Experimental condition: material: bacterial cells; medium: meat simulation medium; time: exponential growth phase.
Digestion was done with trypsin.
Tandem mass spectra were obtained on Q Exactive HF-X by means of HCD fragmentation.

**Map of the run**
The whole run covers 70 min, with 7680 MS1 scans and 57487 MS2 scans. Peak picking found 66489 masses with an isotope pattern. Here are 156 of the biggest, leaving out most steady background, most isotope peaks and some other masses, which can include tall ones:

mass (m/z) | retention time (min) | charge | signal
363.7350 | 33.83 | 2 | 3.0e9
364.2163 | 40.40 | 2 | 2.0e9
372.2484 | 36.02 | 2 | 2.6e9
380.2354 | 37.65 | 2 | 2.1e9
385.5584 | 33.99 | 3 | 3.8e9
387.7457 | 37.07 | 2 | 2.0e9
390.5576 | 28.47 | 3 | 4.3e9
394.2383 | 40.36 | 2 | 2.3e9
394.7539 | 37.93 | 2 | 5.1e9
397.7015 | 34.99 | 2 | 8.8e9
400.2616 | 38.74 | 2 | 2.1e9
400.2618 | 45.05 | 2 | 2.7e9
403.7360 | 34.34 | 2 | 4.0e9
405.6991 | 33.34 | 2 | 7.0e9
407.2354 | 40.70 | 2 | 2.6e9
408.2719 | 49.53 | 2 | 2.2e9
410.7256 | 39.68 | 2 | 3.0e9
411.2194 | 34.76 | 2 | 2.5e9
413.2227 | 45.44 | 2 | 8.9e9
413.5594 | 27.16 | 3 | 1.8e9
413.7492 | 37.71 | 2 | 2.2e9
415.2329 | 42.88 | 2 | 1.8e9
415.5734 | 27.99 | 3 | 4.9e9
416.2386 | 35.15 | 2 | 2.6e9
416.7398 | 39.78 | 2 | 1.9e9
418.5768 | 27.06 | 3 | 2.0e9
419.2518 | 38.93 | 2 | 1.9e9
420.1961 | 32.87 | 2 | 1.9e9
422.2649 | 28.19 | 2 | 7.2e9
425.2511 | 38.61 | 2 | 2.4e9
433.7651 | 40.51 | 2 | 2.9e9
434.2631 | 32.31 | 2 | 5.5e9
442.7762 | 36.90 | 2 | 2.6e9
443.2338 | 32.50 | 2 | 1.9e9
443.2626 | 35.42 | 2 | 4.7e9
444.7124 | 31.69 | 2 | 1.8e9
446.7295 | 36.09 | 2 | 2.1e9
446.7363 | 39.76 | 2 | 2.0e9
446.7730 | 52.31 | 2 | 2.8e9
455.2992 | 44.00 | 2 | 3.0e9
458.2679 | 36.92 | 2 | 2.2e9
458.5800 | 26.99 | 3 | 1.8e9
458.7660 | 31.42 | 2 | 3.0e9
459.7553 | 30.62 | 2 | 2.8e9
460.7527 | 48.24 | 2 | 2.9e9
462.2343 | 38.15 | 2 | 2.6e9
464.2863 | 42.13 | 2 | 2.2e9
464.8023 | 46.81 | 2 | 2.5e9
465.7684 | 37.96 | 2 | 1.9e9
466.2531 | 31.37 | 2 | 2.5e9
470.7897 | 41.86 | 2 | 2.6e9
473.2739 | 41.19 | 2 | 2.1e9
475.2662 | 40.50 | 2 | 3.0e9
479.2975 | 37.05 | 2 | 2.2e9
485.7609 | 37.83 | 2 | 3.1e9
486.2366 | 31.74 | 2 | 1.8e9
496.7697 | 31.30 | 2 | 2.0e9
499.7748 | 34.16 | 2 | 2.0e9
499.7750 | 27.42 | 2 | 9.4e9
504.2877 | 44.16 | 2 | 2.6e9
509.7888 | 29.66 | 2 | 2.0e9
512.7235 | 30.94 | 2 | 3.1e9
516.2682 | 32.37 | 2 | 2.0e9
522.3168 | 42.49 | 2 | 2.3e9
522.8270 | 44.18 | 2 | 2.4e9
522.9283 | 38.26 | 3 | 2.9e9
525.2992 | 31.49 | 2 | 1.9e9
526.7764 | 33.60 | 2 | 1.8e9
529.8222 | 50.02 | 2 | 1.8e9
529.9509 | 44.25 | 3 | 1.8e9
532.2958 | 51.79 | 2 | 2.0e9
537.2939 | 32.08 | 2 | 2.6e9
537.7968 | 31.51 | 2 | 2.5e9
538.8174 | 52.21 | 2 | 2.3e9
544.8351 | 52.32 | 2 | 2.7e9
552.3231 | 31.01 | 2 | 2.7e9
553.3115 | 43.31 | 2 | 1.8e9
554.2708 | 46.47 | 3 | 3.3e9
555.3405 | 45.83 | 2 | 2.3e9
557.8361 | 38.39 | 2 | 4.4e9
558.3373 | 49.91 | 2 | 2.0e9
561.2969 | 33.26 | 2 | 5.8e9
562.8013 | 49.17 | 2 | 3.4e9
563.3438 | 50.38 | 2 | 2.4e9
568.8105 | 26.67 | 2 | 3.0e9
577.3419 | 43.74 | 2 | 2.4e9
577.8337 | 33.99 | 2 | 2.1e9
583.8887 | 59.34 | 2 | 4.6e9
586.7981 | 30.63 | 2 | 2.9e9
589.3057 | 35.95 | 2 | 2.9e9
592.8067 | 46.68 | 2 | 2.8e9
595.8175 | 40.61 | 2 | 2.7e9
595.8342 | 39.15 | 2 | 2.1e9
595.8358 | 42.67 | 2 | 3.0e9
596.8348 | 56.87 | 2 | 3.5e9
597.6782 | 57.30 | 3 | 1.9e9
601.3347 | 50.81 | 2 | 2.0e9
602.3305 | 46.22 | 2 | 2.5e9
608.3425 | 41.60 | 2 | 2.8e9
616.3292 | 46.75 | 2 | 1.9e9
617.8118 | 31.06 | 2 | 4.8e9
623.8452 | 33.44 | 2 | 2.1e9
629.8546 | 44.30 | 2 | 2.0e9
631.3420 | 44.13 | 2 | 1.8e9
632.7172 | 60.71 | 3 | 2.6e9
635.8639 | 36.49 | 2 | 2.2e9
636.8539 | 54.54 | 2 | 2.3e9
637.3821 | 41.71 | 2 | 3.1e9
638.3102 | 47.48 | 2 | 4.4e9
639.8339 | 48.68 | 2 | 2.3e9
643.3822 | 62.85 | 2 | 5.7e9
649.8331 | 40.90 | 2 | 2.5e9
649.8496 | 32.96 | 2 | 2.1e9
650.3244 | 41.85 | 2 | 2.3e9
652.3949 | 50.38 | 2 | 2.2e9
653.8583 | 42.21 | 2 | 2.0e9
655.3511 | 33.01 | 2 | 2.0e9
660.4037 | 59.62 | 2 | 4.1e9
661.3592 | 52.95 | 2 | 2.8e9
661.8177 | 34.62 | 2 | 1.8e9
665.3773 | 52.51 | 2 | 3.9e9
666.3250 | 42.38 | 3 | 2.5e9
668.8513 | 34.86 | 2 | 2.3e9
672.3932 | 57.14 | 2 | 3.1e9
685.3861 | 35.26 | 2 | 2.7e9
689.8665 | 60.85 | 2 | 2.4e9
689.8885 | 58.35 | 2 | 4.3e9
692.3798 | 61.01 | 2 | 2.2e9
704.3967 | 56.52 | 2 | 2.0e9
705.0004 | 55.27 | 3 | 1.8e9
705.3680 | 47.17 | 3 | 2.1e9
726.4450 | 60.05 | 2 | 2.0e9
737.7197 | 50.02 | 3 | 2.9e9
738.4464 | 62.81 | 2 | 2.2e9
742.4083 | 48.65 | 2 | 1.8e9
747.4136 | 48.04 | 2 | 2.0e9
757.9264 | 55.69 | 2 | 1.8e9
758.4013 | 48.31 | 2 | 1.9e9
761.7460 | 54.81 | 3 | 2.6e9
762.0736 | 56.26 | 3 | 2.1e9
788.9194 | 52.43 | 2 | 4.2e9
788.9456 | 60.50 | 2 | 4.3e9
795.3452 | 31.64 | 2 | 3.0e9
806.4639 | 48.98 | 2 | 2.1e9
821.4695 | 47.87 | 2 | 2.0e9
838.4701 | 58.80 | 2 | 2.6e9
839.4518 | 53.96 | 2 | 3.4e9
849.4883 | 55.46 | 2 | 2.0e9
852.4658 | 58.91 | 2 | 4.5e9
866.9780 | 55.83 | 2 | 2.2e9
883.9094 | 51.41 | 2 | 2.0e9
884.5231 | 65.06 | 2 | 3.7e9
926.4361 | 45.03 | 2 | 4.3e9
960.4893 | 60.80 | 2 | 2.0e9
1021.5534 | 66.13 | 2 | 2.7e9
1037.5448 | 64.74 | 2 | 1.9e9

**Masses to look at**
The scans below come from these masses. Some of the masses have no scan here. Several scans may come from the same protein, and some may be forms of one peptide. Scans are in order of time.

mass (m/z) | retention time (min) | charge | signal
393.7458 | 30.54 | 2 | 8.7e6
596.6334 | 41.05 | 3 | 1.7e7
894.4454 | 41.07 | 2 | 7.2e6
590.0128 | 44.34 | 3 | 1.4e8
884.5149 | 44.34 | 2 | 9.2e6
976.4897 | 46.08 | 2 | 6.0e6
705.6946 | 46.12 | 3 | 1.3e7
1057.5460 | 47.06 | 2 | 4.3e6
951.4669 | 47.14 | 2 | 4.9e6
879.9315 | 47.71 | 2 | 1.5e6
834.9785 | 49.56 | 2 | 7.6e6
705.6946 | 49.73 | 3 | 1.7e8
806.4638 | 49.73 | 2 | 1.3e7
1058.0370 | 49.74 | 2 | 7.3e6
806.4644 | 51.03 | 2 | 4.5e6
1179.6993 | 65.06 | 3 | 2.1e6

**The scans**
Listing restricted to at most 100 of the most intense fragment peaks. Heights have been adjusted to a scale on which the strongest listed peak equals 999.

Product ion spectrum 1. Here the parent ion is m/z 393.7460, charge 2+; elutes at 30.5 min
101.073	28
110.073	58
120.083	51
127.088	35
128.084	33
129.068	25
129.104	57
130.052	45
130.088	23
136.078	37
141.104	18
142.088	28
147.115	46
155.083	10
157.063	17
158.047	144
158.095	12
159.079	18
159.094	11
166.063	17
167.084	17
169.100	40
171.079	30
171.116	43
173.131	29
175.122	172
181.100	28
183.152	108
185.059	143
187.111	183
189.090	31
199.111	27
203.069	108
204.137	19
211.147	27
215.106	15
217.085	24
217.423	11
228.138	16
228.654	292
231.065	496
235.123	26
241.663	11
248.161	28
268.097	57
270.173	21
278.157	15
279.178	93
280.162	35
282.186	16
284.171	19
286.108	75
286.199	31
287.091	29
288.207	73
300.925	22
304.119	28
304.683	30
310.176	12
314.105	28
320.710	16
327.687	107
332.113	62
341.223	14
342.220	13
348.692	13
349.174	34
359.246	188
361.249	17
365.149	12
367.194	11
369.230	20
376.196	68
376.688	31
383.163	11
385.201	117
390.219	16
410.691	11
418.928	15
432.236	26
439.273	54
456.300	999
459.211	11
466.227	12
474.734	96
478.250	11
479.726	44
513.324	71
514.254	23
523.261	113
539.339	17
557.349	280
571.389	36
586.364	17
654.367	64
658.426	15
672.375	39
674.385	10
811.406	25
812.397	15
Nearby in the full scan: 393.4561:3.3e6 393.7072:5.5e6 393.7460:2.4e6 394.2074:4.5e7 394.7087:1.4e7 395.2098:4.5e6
Suggested sequence: GASPIITK
Match probability: 90%
Other contenders: nothing close
Protein: Large ribosomal subunit protein uL22 (rplV, A0A1D2LCI4)
Labelled peaks: 129.104 y1-18, 147.115 y1, 571.389 y5, 286.199 y5^2+, 248.161 y2, 101.073 a2, 129.068 b2, 130.088 y1-17, 361.249 y3, 320.710 y6-18^2+, 658.426 y6

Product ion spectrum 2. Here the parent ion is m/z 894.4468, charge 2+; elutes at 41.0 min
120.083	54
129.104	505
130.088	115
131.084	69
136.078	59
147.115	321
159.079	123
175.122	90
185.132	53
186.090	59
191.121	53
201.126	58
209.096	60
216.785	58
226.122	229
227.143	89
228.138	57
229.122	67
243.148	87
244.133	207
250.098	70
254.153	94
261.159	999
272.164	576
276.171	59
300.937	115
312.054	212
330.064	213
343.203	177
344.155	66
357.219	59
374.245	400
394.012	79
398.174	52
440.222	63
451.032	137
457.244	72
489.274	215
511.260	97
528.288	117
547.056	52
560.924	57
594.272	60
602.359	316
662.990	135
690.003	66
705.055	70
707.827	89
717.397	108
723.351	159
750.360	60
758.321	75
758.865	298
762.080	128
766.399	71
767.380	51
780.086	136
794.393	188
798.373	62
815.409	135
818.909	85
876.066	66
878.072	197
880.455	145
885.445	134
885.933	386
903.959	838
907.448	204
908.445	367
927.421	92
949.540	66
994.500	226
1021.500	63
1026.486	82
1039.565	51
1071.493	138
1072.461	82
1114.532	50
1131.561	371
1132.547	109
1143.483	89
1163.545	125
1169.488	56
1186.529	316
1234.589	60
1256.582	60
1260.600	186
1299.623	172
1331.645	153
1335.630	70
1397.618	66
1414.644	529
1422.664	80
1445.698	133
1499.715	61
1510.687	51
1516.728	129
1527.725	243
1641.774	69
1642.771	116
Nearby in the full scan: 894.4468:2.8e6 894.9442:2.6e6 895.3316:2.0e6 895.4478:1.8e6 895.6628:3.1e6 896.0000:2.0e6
Suggested sequence: SAIANAEHNYDLDINK
Match probability: 99%
Other contenders: nothing close
Protein: Large ribosomal subunit protein uL22 (rplV, A0A1D2LCI4)
Labelled peaks: 261.159 y2, 272.164 b3, 1414.644 b13, 129.104 y1-18, 374.245 y3, 885.933 p-17^2+, 1131.561 y9, 147.115 y1, 1186.529 b11, 602.359 y5, 758.865 y13^2+, 1527.725 b14, 994.500 y8, 489.274 y4, 244.133 y2-17, 794.393 b8, 1260.600 y10, 343.203 b4, 1299.623 b12, 723.351 y12^2+, 1331.645 y11, 880.455 y7, 1071.493 b10, 815.409 y14^2+, 885.445 p-18^2+, 1445.698 y12, 1516.728 y13, 159.079 b2, 528.288 b6, 1642.771 b15 13C, 130.088 y1-17, 511.260 b6-17, 254.153 b3-18, 707.827 b13^2+, 243.148 y2-18, 457.244 b5, 766.399 a8, 131.084 a2, 1641.774 b15, 229.122 internal DL, 1397.618 b13-17, 440.222 b5-17, 136.078 imm. Y, 186.090 internal AN, 357.219 y3-17, 201.126 internal DL-28, 228.138 internal IN, 185.132 internal AI, 1114.532 y9-17

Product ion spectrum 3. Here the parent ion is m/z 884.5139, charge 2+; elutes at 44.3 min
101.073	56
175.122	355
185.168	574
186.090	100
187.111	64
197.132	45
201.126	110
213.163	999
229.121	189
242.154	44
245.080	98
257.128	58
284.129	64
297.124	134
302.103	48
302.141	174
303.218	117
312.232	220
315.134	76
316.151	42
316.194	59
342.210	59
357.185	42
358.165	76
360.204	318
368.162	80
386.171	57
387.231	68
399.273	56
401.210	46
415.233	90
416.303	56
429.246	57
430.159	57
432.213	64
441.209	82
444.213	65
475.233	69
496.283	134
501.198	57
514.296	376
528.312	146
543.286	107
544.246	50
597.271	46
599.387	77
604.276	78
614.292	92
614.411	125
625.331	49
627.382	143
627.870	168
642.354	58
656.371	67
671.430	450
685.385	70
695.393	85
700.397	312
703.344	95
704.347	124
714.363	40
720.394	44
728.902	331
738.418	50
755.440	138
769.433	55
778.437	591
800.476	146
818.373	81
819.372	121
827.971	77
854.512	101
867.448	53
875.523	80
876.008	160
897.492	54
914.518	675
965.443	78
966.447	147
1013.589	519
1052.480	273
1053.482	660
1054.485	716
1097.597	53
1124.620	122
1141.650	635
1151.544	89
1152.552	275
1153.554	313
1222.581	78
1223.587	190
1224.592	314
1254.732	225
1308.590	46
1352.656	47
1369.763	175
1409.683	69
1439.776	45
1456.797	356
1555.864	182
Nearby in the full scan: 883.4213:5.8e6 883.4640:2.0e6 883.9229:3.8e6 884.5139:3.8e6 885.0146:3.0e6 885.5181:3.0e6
Suggested sequence: LVVSDIQVNEGPTLKR
Match probability: 99%
Other contenders: nothing close
Protein: Large ribosomal subunit protein uL22 (rplV, A0A1D2LCI4)
Labelled peaks: 213.163 b2, 914.518 y8, 1141.650 y10, 778.437 y14^2+, 185.168 a2, 1013.589 y9, 671.430 y6, 514.296 b5, 1456.797 y13, 175.122 y1, 728.902 y13^2+, 1254.732 y11, 312.232 b3, 229.121 internal DI, 1555.864 y14, 1369.763 y12, 302.141 internal VSD, 627.870 y11^2+, 876.008 p-17^2+, 800.476 y7, 627.382 b6, 755.440 b7, 496.283 b5-18, 614.411 y5, 1124.620 y10-17, 303.218 y2, 201.126 internal DI-28, 854.512 b8, 827.971 y15^2+, 599.387 a6, 685.385 y12^2+, 444.213 internal SDIQ, 187.111 internal VS, 284.129 internal EGP, 399.273 y3-17, 101.073 imm. Q, 416.303 y3, 769.433 y14-18^2+, 897.492 y8-17, 1097.597 b10, 738.418 b7-17, 401.210 internal VVSD, 1439.776 y13-17, 720.394 y13-17^2+, 242.154 internal IQ, 357.185 internal DIQ

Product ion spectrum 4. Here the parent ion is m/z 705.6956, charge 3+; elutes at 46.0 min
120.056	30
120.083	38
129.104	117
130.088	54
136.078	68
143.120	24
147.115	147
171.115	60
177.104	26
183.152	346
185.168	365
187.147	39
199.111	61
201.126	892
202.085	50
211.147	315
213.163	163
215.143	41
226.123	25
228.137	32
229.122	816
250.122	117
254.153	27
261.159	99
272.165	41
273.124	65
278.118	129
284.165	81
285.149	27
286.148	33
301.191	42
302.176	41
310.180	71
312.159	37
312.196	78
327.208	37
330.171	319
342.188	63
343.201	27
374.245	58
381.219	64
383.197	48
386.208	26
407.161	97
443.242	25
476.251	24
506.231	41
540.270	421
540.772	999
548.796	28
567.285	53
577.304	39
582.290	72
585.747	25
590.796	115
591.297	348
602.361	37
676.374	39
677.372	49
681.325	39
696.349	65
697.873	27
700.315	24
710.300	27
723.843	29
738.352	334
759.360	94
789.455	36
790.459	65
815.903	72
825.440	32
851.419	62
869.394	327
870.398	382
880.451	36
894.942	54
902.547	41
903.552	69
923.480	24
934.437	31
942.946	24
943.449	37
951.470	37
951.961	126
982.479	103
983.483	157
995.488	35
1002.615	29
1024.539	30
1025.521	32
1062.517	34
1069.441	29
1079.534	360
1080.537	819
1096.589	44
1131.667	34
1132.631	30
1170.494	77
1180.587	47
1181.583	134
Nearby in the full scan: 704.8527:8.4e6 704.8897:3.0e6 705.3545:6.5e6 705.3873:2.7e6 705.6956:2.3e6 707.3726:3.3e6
Against scan 2, this peptide measures about 327.19 Da heavier. Shared peaks include scan 2's y1, y2, y3, y5 and y7.
Suggested sequence: VLNSAIANAEHN(deam)YDLDINK
Match probability: 75%
Other contenders: VLNSAIAN(deam)AEHNYDLDINK [10%]
Positional isomers that this scan does not fully resolve.
Protein: Large ribosomal subunit protein uL22 (rplV, A0A1D2LCI4)
Labelled peaks for the leading candidate: 185.168 a2, 213.163 b2, 147.115 y1, 951.961 y17^2+, 129.104 y1-18, 261.159 y2, 759.360 y13^2+, 815.903 y14^2+, 310.180 b3-17, 136.078 imm. Y, 851.419 y15^2+, 374.245 y3, 130.088 y1-17, 894.942 y16^2+, 327.208 b3, 943.449 y17-17^2+, 602.361 y5, 880.451 y7, 995.488 y8, 723.843 y12^2+, 942.946 y17-18^2+

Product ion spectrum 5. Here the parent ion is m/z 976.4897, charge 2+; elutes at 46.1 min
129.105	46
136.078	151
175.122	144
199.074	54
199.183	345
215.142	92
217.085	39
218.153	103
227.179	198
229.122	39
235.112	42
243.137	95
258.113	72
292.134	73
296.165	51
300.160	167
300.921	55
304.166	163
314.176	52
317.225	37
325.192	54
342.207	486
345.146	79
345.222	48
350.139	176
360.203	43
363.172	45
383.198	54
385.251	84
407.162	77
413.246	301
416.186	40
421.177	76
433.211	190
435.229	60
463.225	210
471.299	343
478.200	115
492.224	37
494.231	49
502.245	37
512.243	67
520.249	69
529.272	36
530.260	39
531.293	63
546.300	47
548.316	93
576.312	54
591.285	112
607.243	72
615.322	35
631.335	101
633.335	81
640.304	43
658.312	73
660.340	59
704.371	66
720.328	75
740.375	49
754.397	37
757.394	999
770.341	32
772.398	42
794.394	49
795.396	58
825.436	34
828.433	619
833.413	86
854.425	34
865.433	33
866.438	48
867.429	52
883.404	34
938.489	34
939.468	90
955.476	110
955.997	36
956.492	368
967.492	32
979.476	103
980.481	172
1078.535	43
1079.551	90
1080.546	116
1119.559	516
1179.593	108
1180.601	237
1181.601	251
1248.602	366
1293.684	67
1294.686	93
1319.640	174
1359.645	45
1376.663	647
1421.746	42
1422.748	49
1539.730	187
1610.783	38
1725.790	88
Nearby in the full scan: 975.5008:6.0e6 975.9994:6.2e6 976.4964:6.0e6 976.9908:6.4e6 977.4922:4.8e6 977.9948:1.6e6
Suggested sequence: IIDAYGAEYQAPNIEER
Match probability: 99%
Other contenders: nothing close
Protein: PhoH-like protein (CNY62_09665, A0A1D2LDX6)
Labelled peaks: 757.394 y6, 1376.663 y12, 828.433 y7, 1119.559 y9, 342.207 b3, 956.492 y8, 1248.602 y10, 199.183 a2, 413.246 b4, 463.225 internal IDAY, 227.179 b2, 433.211 y3, 1539.730 y13, 350.139 internal DAY, 1319.640 y11, 300.160 internal IDA, 304.166 y2, 136.078 imm. Y, 175.122 y1, 548.316 a5, 939.468 y8-17, 1725.790 y15, 833.413 b8, 385.251 a4, 633.335 b6, 407.162 internal DAYG, 421.177 internal EYQ, 292.134 internal YQ, 258.113 internal GAE, 704.371 b7, 660.340 y5, 325.192 internal PNI, 576.312 b5, 740.375 y6-17, 546.300 y4, 1359.645 y12-17, 363.172 internal YQA, 235.112 internal AY, 416.186 y3-17, 229.122 internal ID, 529.272 y4-17, 615.322 b6-18, 938.489 y8-18
Probably co-isolated: ELASEQITVNAYC(cam)PGVAK (2+, m/z 975.50): 218.153 y2, 243.137 b2, 314.176 b3, 317.225 y3, 471.299 y5, 631.335 y6, 658.312 b6, 794.394 y7, 865.433 y8, 979.476 y9, 1179.593 y11

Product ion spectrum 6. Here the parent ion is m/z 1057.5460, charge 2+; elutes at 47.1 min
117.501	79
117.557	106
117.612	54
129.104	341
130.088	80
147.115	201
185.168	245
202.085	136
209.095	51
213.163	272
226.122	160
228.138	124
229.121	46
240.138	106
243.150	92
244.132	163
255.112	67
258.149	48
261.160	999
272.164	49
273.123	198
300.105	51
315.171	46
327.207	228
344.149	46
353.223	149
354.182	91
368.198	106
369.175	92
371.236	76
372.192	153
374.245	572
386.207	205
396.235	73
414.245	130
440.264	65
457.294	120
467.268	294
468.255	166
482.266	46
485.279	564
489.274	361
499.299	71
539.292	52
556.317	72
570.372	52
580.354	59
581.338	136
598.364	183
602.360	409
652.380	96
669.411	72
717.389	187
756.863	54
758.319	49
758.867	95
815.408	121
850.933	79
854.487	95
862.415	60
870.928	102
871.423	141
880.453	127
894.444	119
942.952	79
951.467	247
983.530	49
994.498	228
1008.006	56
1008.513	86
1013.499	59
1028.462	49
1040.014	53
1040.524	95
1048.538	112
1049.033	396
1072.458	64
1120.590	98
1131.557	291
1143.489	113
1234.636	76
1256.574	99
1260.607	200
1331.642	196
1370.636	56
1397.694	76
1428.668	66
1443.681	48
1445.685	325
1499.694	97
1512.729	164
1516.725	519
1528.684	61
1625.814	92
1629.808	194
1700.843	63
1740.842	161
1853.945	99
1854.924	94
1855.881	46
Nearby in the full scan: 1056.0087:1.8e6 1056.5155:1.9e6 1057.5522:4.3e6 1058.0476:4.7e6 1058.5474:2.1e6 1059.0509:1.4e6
Against scan 2, this peptide measures about 326.20 Da heavier. Recurring here: scan 2's y8, y9, y10, y11, y12, y13, y13^2+ and y14^2+. Moved by the same mass: that scan's b2 to 485.279 (b5 here), b3 to 598.364 (b6 here), b6 to 854.487 (b9 here), b8 to 1120.590 (b11 here), b10 to 1397.694 (b13 here).
Suggested sequence: VLNSAIANAEHNYDLDINK
Match probability: 99%
Other contenders: nothing close
Protein: Large ribosomal subunit protein uL22 (rplV, A0A1D2LCI4)
Labelled peaks: 261.160 y2, 374.245 y3, 485.279 b5, 1516.725 y13, 602.360 y5, 1049.033 p-17^2+, 489.274 y4, 129.104 y1-18, 1445.685 y12, 467.268 b5-18, 1131.557 y9, 213.163 b2, 951.467 y17^2+, 185.168 a2, 327.207 b3, 994.498 y8, 386.207 internal LNSA, 147.115 y1, 1260.607 y10, 273.123 internal NSA, 1331.642 y11, 1629.808 y14, 717.389 y6, 598.364 b6, 468.255 b5-17, 1512.729 b14, 244.132 y2-17, 1740.842 b16, 871.423 b16^2+ 13C, 581.338 b6-17, 202.085 internal NS, 414.245 b4, 880.453 y7, 228.138 internal LN, 815.408 y14^2+, 894.444 y16^2+, 1048.538 p-18^2+, 870.928 b16^2+, 1853.945 b17, 1120.590 b11, 1499.694 y13-17, 652.380 b7-17, 758.867 y13^2+, 854.487 b9, 1625.814 b15, 243.150 y2-18, 1008.513 y18^2+ 13C, 130.088 y1-17, 942.952 y17-17^2+, 850.933 y15^2+, 1397.694 b13, 1234.636 b12, 255.112 internal NSA-18, 1428.668 y12-17, 1700.843 y15, 862.415 b16-17^2+, 580.354 b6-18, 1008.006 y18^2+, 756.863 b14^2+, 570.372 a6, 983.530 b10, 272.164 internal SAI, 229.121 internal DL, 344.149 internal DLD, 315.171 internal LNS

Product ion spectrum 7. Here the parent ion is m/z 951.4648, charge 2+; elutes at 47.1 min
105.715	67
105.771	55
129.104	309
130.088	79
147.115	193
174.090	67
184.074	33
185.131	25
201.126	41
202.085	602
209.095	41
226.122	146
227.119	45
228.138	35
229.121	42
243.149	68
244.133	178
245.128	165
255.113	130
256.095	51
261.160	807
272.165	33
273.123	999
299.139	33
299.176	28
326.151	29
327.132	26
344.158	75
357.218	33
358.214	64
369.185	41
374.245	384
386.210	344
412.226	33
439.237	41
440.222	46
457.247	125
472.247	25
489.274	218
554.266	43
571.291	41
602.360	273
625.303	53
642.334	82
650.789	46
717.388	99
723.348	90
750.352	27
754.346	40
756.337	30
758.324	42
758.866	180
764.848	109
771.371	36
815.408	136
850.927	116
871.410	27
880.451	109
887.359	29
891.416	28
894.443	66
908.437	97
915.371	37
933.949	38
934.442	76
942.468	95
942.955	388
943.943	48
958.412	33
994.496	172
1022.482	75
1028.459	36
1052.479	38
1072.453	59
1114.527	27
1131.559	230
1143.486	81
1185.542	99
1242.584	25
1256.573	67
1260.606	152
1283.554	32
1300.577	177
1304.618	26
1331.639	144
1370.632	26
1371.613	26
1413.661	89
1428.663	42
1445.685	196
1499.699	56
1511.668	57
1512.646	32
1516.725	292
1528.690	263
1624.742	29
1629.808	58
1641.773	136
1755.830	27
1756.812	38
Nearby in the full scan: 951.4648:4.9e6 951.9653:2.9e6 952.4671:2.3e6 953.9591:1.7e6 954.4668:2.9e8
Against scan 2, the neutral mass is about 114.04 Da heavier. Recurring here: that scan's y9, y10, y11, y12, y12^2+, y13, y13^2+ and y14^2+. Moved by the same mass: scan 2's b2 to 273.123 (b3 here), b3 to 386.210 (b4 here), b4 to 457.247 (b5 here), b5 to 571.291 (b6 here), b6 to 642.334 (b7 here).
Suggested sequence: NSAIANAEHNYDLDINK
Match probability: 99%
Other contenders: nothing close
Protein: Large ribosomal subunit protein uL22 (rplV, A0A1D2LCI4)
Labelled peaks: 273.123 b3, 261.160 y2, 202.085 b2, 942.955 p-17^2+, 374.245 y3, 386.210 b4, 129.104 y1-18, 1516.725 y13, 602.360 y5, 1528.690 b14, 1131.559 y9, 489.274 y4, 1445.685 y12, 147.115 y1, 758.866 y13^2+, 244.133 y2-17, 1300.577 b12, 994.496 y8, 245.128 a3, 1260.606 y10, 1331.639 y11, 1641.773 b15, 815.408 y14^2+, 255.113 b3-18, 457.247 b5, 850.927 y15^2+, 764.848 b14^2+, 880.451 y7, 717.388 y6, 1185.542 b11, 908.437 b9, 942.468 p-18^2+, 723.348 y12^2+, 1413.661 b13, 642.334 b7, 130.088 y1-17, 1022.482 b10, 243.149 y2-18, 174.090 a2, 894.443 y16^2+, 358.214 a4, 1629.808 y14, 1511.668 b14-17, 1499.699 y13-17, 625.303 b7-17, 256.095 b3-17, 650.789 b12^2+, 440.222 b5-17, 554.266 b6-17, 229.121 internal DL, 1428.663 y12-17, 369.185 b4-17, 571.291 b6, 439.237 b5-18, 201.126 internal DL-28, 754.346 b8-17, 771.371 b8, 228.138 internal IN, 184.074 b2-18, 357.218 y3-17, 272.165 internal SAI, 1283.554 b12-17, 756.337 b14-17^2+, 1624.742 b15-17, 299.176 internal IAN, 891.416 b9-17, 750.352 y13-17^2+, 1114.527 y9-17, 1755.830 b16, 185.131 internal AI, 1242.584 y10-18, 472.247 y4-17

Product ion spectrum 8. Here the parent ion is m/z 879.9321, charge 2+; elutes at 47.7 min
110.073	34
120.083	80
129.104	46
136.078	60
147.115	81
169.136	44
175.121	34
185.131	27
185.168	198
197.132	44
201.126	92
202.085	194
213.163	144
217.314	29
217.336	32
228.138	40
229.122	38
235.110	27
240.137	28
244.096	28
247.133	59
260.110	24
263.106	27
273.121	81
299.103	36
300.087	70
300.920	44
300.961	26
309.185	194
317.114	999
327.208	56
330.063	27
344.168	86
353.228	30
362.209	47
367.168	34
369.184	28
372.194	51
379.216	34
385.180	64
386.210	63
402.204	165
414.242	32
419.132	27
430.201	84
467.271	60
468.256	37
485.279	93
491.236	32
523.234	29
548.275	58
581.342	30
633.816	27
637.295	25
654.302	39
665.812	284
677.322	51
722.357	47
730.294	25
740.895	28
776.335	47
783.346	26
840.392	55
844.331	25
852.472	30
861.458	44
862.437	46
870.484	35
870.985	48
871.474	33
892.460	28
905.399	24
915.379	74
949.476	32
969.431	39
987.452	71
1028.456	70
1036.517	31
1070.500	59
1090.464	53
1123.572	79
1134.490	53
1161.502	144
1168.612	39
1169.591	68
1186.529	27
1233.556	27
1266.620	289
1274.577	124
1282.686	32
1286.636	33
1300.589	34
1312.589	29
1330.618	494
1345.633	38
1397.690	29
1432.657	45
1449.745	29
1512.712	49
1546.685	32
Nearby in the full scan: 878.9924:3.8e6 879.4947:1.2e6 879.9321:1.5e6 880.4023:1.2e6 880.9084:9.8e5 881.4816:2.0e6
Compared with scan 6, this peptide measures about 355.23 Da lighter. Recurring here: that scan's b2, b3, b4, b5, b13 and b14. Shifted by that mass: that scan's y5 to 247.133 (y2 here), y9 to 776.335 (y6 here), y12 to 1090.464 (y9 here), y13 to 1161.502 (y10 here), y14 to 1274.577 (y11 here).
Suggested sequence: VLNSAIANAEHNYDLD
Match probability: 99%
Other contenders: nothing close
Protein: Large ribosomal subunit protein uL22 (rplV, A0A1D2LCI4)
Labelled peaks: 185.168 a2, 213.163 b2, 1161.502 y10, 1274.577 y11, 485.279 b5, 467.271 b5-18, 136.078 imm. Y, 247.133 y2, 327.208 b3, 1090.464 y9, 1512.712 b14, 776.335 y6, 1432.657 y13, 229.122 y2-18, 1345.633 y12, 468.256 b5-17, 110.073 imm. H, 1546.685 y14, 414.242 b4, 581.342 b6-17, 1397.690 b13

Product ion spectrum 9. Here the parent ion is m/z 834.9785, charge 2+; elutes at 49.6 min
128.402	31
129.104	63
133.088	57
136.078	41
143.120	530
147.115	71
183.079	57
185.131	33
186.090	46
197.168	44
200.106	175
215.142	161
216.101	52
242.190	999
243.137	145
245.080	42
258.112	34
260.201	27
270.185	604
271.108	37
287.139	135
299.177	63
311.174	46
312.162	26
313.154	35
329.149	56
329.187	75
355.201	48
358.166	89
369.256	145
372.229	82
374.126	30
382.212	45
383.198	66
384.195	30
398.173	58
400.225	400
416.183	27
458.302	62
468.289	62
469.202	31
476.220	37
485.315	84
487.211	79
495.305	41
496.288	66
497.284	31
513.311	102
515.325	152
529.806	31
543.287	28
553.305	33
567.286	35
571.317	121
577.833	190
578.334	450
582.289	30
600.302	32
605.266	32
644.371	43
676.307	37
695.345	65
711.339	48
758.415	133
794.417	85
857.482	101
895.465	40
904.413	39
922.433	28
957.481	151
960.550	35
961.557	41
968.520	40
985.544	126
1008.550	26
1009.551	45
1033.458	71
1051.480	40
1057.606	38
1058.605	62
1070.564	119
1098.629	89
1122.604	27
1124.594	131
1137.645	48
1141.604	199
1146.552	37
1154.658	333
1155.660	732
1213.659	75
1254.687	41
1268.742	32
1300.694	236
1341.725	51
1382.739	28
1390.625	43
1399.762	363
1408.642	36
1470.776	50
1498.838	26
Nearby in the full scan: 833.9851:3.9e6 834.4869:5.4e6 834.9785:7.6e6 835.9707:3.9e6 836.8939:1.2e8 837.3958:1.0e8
Suggested sequence: (cam)-LVVSDIQVNEGPTLK
Match probability: 80%
Other contenders: nothing close
Protein: Large ribosomal subunit protein uL22 (rplV, A0A1D2LCI4), if the peptide is right
Labelled peaks: 242.190 a2, 270.185 b2, 143.120 a1, 1399.762 y13, 1300.694 y12, 515.325 y5, 369.256 b3, 758.415 y7, 985.544 y9, 571.317 b5, 857.482 y8, 1098.629 y10, 1213.659 y11, 147.115 y1, 129.104 y1-18, 458.302 y4, 398.173 internal NEGP, 644.371 y6, 968.520 y9-17, 553.305 b5-18, 1382.739 y13-17, 260.201 y2, 1008.550 b9-17, 1498.838 y14

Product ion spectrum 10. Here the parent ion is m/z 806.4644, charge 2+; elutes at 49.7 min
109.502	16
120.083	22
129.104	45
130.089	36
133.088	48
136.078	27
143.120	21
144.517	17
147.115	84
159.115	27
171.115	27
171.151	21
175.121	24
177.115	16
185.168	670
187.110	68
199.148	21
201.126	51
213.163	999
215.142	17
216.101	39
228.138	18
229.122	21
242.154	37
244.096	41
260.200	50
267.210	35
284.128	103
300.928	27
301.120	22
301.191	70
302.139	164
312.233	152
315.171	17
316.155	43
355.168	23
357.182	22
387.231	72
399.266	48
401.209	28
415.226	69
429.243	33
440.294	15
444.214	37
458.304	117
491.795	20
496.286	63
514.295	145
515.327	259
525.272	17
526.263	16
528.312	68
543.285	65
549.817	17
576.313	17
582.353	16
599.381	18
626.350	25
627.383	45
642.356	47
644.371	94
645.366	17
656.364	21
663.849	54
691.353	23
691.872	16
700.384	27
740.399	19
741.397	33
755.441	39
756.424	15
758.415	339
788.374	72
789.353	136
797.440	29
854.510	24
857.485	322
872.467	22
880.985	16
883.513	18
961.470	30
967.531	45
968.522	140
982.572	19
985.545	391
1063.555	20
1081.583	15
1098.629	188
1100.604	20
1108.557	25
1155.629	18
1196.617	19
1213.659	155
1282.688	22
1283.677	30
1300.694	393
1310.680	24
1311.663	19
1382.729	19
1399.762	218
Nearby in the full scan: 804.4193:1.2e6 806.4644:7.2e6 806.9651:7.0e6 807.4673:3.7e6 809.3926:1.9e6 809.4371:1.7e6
Compared with scan 3, this peptide measures about 156.10 Da lighter. Shared peaks include that scan's b2, b3, b5, b6, b7 and b8. Shifted by that mass: that scan's y2 to 147.115 (y1 here), y3 to 260.200 (y2 here), y5 to 458.304 (y4 here), y6 to 515.327 (y5 here), y7 to 644.371 (y6 here).
Suggested sequence: LVVSDIQVNEGPTLK
Match probability: 99%
Other contenders: nothing close
Protein: Large ribosomal subunit protein uL22 (rplV, A0A1D2LCI4)
Labelled peaks: 213.163 b2, 185.168 a2, 1300.694 y12, 985.545 y9, 758.415 y7, 857.485 y8, 515.327 y5, 1399.762 y13, 1098.629 y10, 302.139 internal VSD, 1213.659 y11, 312.233 b3, 514.295 b5, 968.522 y9-17, 458.304 y4, 284.128 internal EGP, 644.371 y6, 147.115 y1, 415.226 internal VSDI, 187.110 internal VS, 496.286 b5-18, 201.126 internal DI-28, 260.200 y2, 399.266 b4, 129.104 y1-18, 967.531 y9-18, 627.383 b6, 316.155 internal SDI, 244.096 internal NE, 755.441 b7, 216.101 internal NE-28, 444.214 internal SDIQ, 242.154 internal IQ, 130.089 y1-17, 429.243 y8^2+, 1283.677 y12-17, 401.209 internal VVSD, 159.115 internal VS-28, 700.384 y13^2+, 854.510 b8, 357.182 internal DIQ, 1282.688 y12-18, 301.120 internal NEG, 199.148 internal VV, 229.122 internal DI, 171.151 internal VV-28, 740.399 y7-18, 1382.729 y13-17, 228.138 internal QV, 599.381 a6, 549.817 y10^2+, 215.142 internal TL, 691.872 y13-17^2+, 440.294 y4-18

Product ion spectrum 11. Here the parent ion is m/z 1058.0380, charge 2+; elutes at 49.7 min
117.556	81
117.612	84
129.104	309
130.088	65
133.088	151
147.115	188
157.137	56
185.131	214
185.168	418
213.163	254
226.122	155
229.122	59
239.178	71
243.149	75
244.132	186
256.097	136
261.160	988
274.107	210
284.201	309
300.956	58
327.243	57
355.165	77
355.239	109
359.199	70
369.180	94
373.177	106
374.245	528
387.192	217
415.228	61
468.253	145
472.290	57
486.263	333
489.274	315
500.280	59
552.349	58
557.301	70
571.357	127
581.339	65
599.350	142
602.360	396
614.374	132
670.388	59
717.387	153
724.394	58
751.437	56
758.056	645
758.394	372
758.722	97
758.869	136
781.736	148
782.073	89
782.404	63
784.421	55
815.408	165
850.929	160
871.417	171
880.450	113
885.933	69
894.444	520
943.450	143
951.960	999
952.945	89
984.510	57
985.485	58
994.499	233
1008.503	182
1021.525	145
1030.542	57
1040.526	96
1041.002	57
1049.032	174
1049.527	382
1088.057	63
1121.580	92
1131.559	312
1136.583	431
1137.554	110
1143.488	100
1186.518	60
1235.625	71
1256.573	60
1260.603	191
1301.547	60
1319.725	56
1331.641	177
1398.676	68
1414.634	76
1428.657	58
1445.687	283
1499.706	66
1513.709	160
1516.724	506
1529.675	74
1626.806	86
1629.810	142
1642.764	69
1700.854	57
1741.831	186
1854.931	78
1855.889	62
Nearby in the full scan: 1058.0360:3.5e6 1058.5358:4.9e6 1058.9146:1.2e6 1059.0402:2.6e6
Relative to scan 6, this peptide measures about 0.98 Da heavier. Shared peaks include that scan's y12, y13, y13^2+, y14, y14^2+, y15, y15^2+ and y16^2+. Moved by the same mass: scan 6's b4 to 415.228, b5 to 486.263, b6 to 599.350, b10 to 984.510, b11 to 1121.580.
Suggested sequence: VLN(deam)SAIANAEHNYDLDINK
Match probability: 99%
Other contenders: nothing close
Protein: Large ribosomal subunit protein uL22 (rplV, A0A1D2LCI4)
Labelled peaks: 951.960 y17^2+, 261.160 y2, 374.245 y3, 894.444 y16^2+, 1516.724 y13, 185.168 a2, 602.360 y5, 1049.527 p-17^2+, 486.263 b5, 489.274 y4, 1131.559 y9, 129.104 y1-18, 1445.687 y12, 213.163 b2, 994.499 y8, 387.192 internal LN(deam)SA, 185.131 internal AI, 274.107 internal N(deam)SA, 1260.603 y10, 147.115 y1, 244.132 y2-17, 1741.831 b16, 1008.503 y18^2+, 1331.641 y11, 1049.032 p-18^2+, 871.417 b16^2+, 815.408 y14^2+, 850.929 y15^2+, 1513.709 b14, 717.387 y6, 468.253 b5-18, 943.450 y17-17^2+, 1629.810 y14, 599.350 b6, 256.097 internal N(deam)SA-18, 758.869 y13^2+, 571.357 a6, 880.450 y7, 1121.580 b11, 1626.806 b15, 243.149 y2-18, 1235.625 b12, 885.933 y16-17^2+, 1398.676 b13, 1499.706 y13-17, 581.339 b6-18, 130.088 y1-17, 415.228 b4, 670.388 b7, 229.122 internal LN(deam), 1428.657 y12-17, 1700.854 y15, 984.510 b10, 157.137 internal AI-28

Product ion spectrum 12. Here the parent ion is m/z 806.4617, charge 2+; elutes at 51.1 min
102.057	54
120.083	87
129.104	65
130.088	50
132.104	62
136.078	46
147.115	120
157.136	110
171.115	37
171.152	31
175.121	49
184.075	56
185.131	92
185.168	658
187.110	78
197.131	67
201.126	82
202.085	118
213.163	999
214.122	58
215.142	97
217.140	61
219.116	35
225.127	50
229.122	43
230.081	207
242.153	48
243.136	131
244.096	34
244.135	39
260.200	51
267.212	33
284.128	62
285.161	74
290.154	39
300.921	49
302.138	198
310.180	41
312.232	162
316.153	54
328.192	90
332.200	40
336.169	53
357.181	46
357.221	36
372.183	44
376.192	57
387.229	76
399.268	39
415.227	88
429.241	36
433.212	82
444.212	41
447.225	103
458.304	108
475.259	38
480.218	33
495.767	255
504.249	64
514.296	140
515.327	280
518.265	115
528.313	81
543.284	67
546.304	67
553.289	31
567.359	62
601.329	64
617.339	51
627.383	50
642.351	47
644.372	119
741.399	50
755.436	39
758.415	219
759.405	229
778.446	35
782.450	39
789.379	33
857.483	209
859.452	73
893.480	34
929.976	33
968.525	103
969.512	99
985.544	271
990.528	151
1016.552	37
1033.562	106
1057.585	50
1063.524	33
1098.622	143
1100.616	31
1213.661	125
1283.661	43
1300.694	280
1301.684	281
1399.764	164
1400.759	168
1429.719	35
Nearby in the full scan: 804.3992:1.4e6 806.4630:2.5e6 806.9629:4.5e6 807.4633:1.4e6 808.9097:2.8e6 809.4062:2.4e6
The same precursor as scan 10. The peaks in common include that scan's y6, y7, y8, y9, y10, y11, y12 and y13.
Suggested sequence: LVVSDIQVNEGPTLK
Match probability: 99%
Other contenders: nothing close
Protein: Large ribosomal subunit protein uL22 (rplV, A0A1D2LCI4)
Labelled peaks: 213.163 b2, 185.168 a2, 1300.694 y12, 515.327 y5, 985.544 y9, 758.415 y7, 857.483 y8, 302.138 internal VSD, 1400.759 y13 13C, 1399.764 y13, 312.232 b3, 1098.622 y10, 514.296 b5, 1213.661 y11, 147.115 y1, 644.372 y6, 458.304 y4, 968.525 y9-17, 215.142 internal TL, 415.227 internal VSDI, 201.126 internal DI-28, 187.110 internal VS, 197.131 internal TL-18, 129.104 y1-18, 284.128 internal EGP, 214.122 internal VN, 316.153 internal SDI, 102.057 imm. E, 260.200 y2, 627.383 b6, 130.088 y1-17, 242.153 internal IQ, 357.181 internal DIQ, 229.122 internal DI, 1283.661 y12-17, 444.212 internal SDIQ, 755.436 b7, 399.268 b4, 244.096 internal NE

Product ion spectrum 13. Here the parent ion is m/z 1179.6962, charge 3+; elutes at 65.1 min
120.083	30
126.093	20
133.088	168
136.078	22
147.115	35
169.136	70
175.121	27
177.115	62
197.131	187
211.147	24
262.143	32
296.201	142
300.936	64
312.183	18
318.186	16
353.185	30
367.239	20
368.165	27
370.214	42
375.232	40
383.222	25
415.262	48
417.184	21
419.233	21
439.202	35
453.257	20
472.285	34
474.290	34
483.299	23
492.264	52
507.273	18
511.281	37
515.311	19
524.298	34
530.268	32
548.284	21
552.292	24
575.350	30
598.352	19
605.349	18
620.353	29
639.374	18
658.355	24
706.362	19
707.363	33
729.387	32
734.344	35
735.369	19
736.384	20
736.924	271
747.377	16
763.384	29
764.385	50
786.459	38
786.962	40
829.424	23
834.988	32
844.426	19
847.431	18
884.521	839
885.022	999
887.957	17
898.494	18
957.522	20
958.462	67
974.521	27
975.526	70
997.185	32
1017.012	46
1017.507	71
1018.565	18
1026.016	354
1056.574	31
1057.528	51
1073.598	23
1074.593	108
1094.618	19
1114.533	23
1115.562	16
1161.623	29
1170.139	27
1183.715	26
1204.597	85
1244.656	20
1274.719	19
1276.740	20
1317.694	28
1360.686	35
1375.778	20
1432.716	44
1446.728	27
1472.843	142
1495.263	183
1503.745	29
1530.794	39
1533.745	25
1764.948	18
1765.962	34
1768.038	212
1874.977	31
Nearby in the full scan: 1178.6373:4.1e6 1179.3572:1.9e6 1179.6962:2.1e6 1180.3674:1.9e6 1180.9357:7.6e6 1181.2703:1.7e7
Suggested sequence: no confident match

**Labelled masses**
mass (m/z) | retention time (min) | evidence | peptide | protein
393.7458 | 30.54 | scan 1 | GASPIITK | rplV
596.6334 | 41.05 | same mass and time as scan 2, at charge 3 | SAIANAEHNYDLDINK | rplV
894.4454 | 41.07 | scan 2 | SAIANAEHNYDLDINK | rplV
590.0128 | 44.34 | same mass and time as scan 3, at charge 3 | LVVSDIQVNEGPTLKR | rplV
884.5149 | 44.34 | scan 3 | LVVSDIQVNEGPTLKR | rplV
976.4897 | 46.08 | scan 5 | IIDAYGAEYQAPNIEER | PhoH-like protein (A0A1D2LDX6)
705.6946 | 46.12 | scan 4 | VLNSAIANAEHN(deam)YDLDINK (site uncertain) | rplV
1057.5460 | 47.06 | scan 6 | VLNSAIANAEHNYDLDINK | rplV
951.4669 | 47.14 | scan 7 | NSAIANAEHNYDLDINK | rplV
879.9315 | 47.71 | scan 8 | VLNSAIANAEHNYDLD | rplV
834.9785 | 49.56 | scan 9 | (cam)-LVVSDIQVNEGPTLK (uncertain) | rplV, if the peptide is right
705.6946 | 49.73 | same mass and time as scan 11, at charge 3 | VLN(deam)SAIANAEHNYDLDINK | rplV
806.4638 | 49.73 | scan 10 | LVVSDIQVNEGPTLK | rplV
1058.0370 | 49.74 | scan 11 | VLN(deam)SAIANAEHNYDLDINK | rplV
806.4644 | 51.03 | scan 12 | LVVSDIQVNEGPTLK | rplV
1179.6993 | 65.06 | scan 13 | no label | -

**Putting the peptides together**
- Scans 1, 2, 3, 4, 6, 7, 8, 10, 11 and 12: 7 peptides of Large ribosomal subunit protein uL22 (rplV, A0A1D2LCI4). These scans cover residues 46-88 of its 114 residues. Scan 9 may belong here too.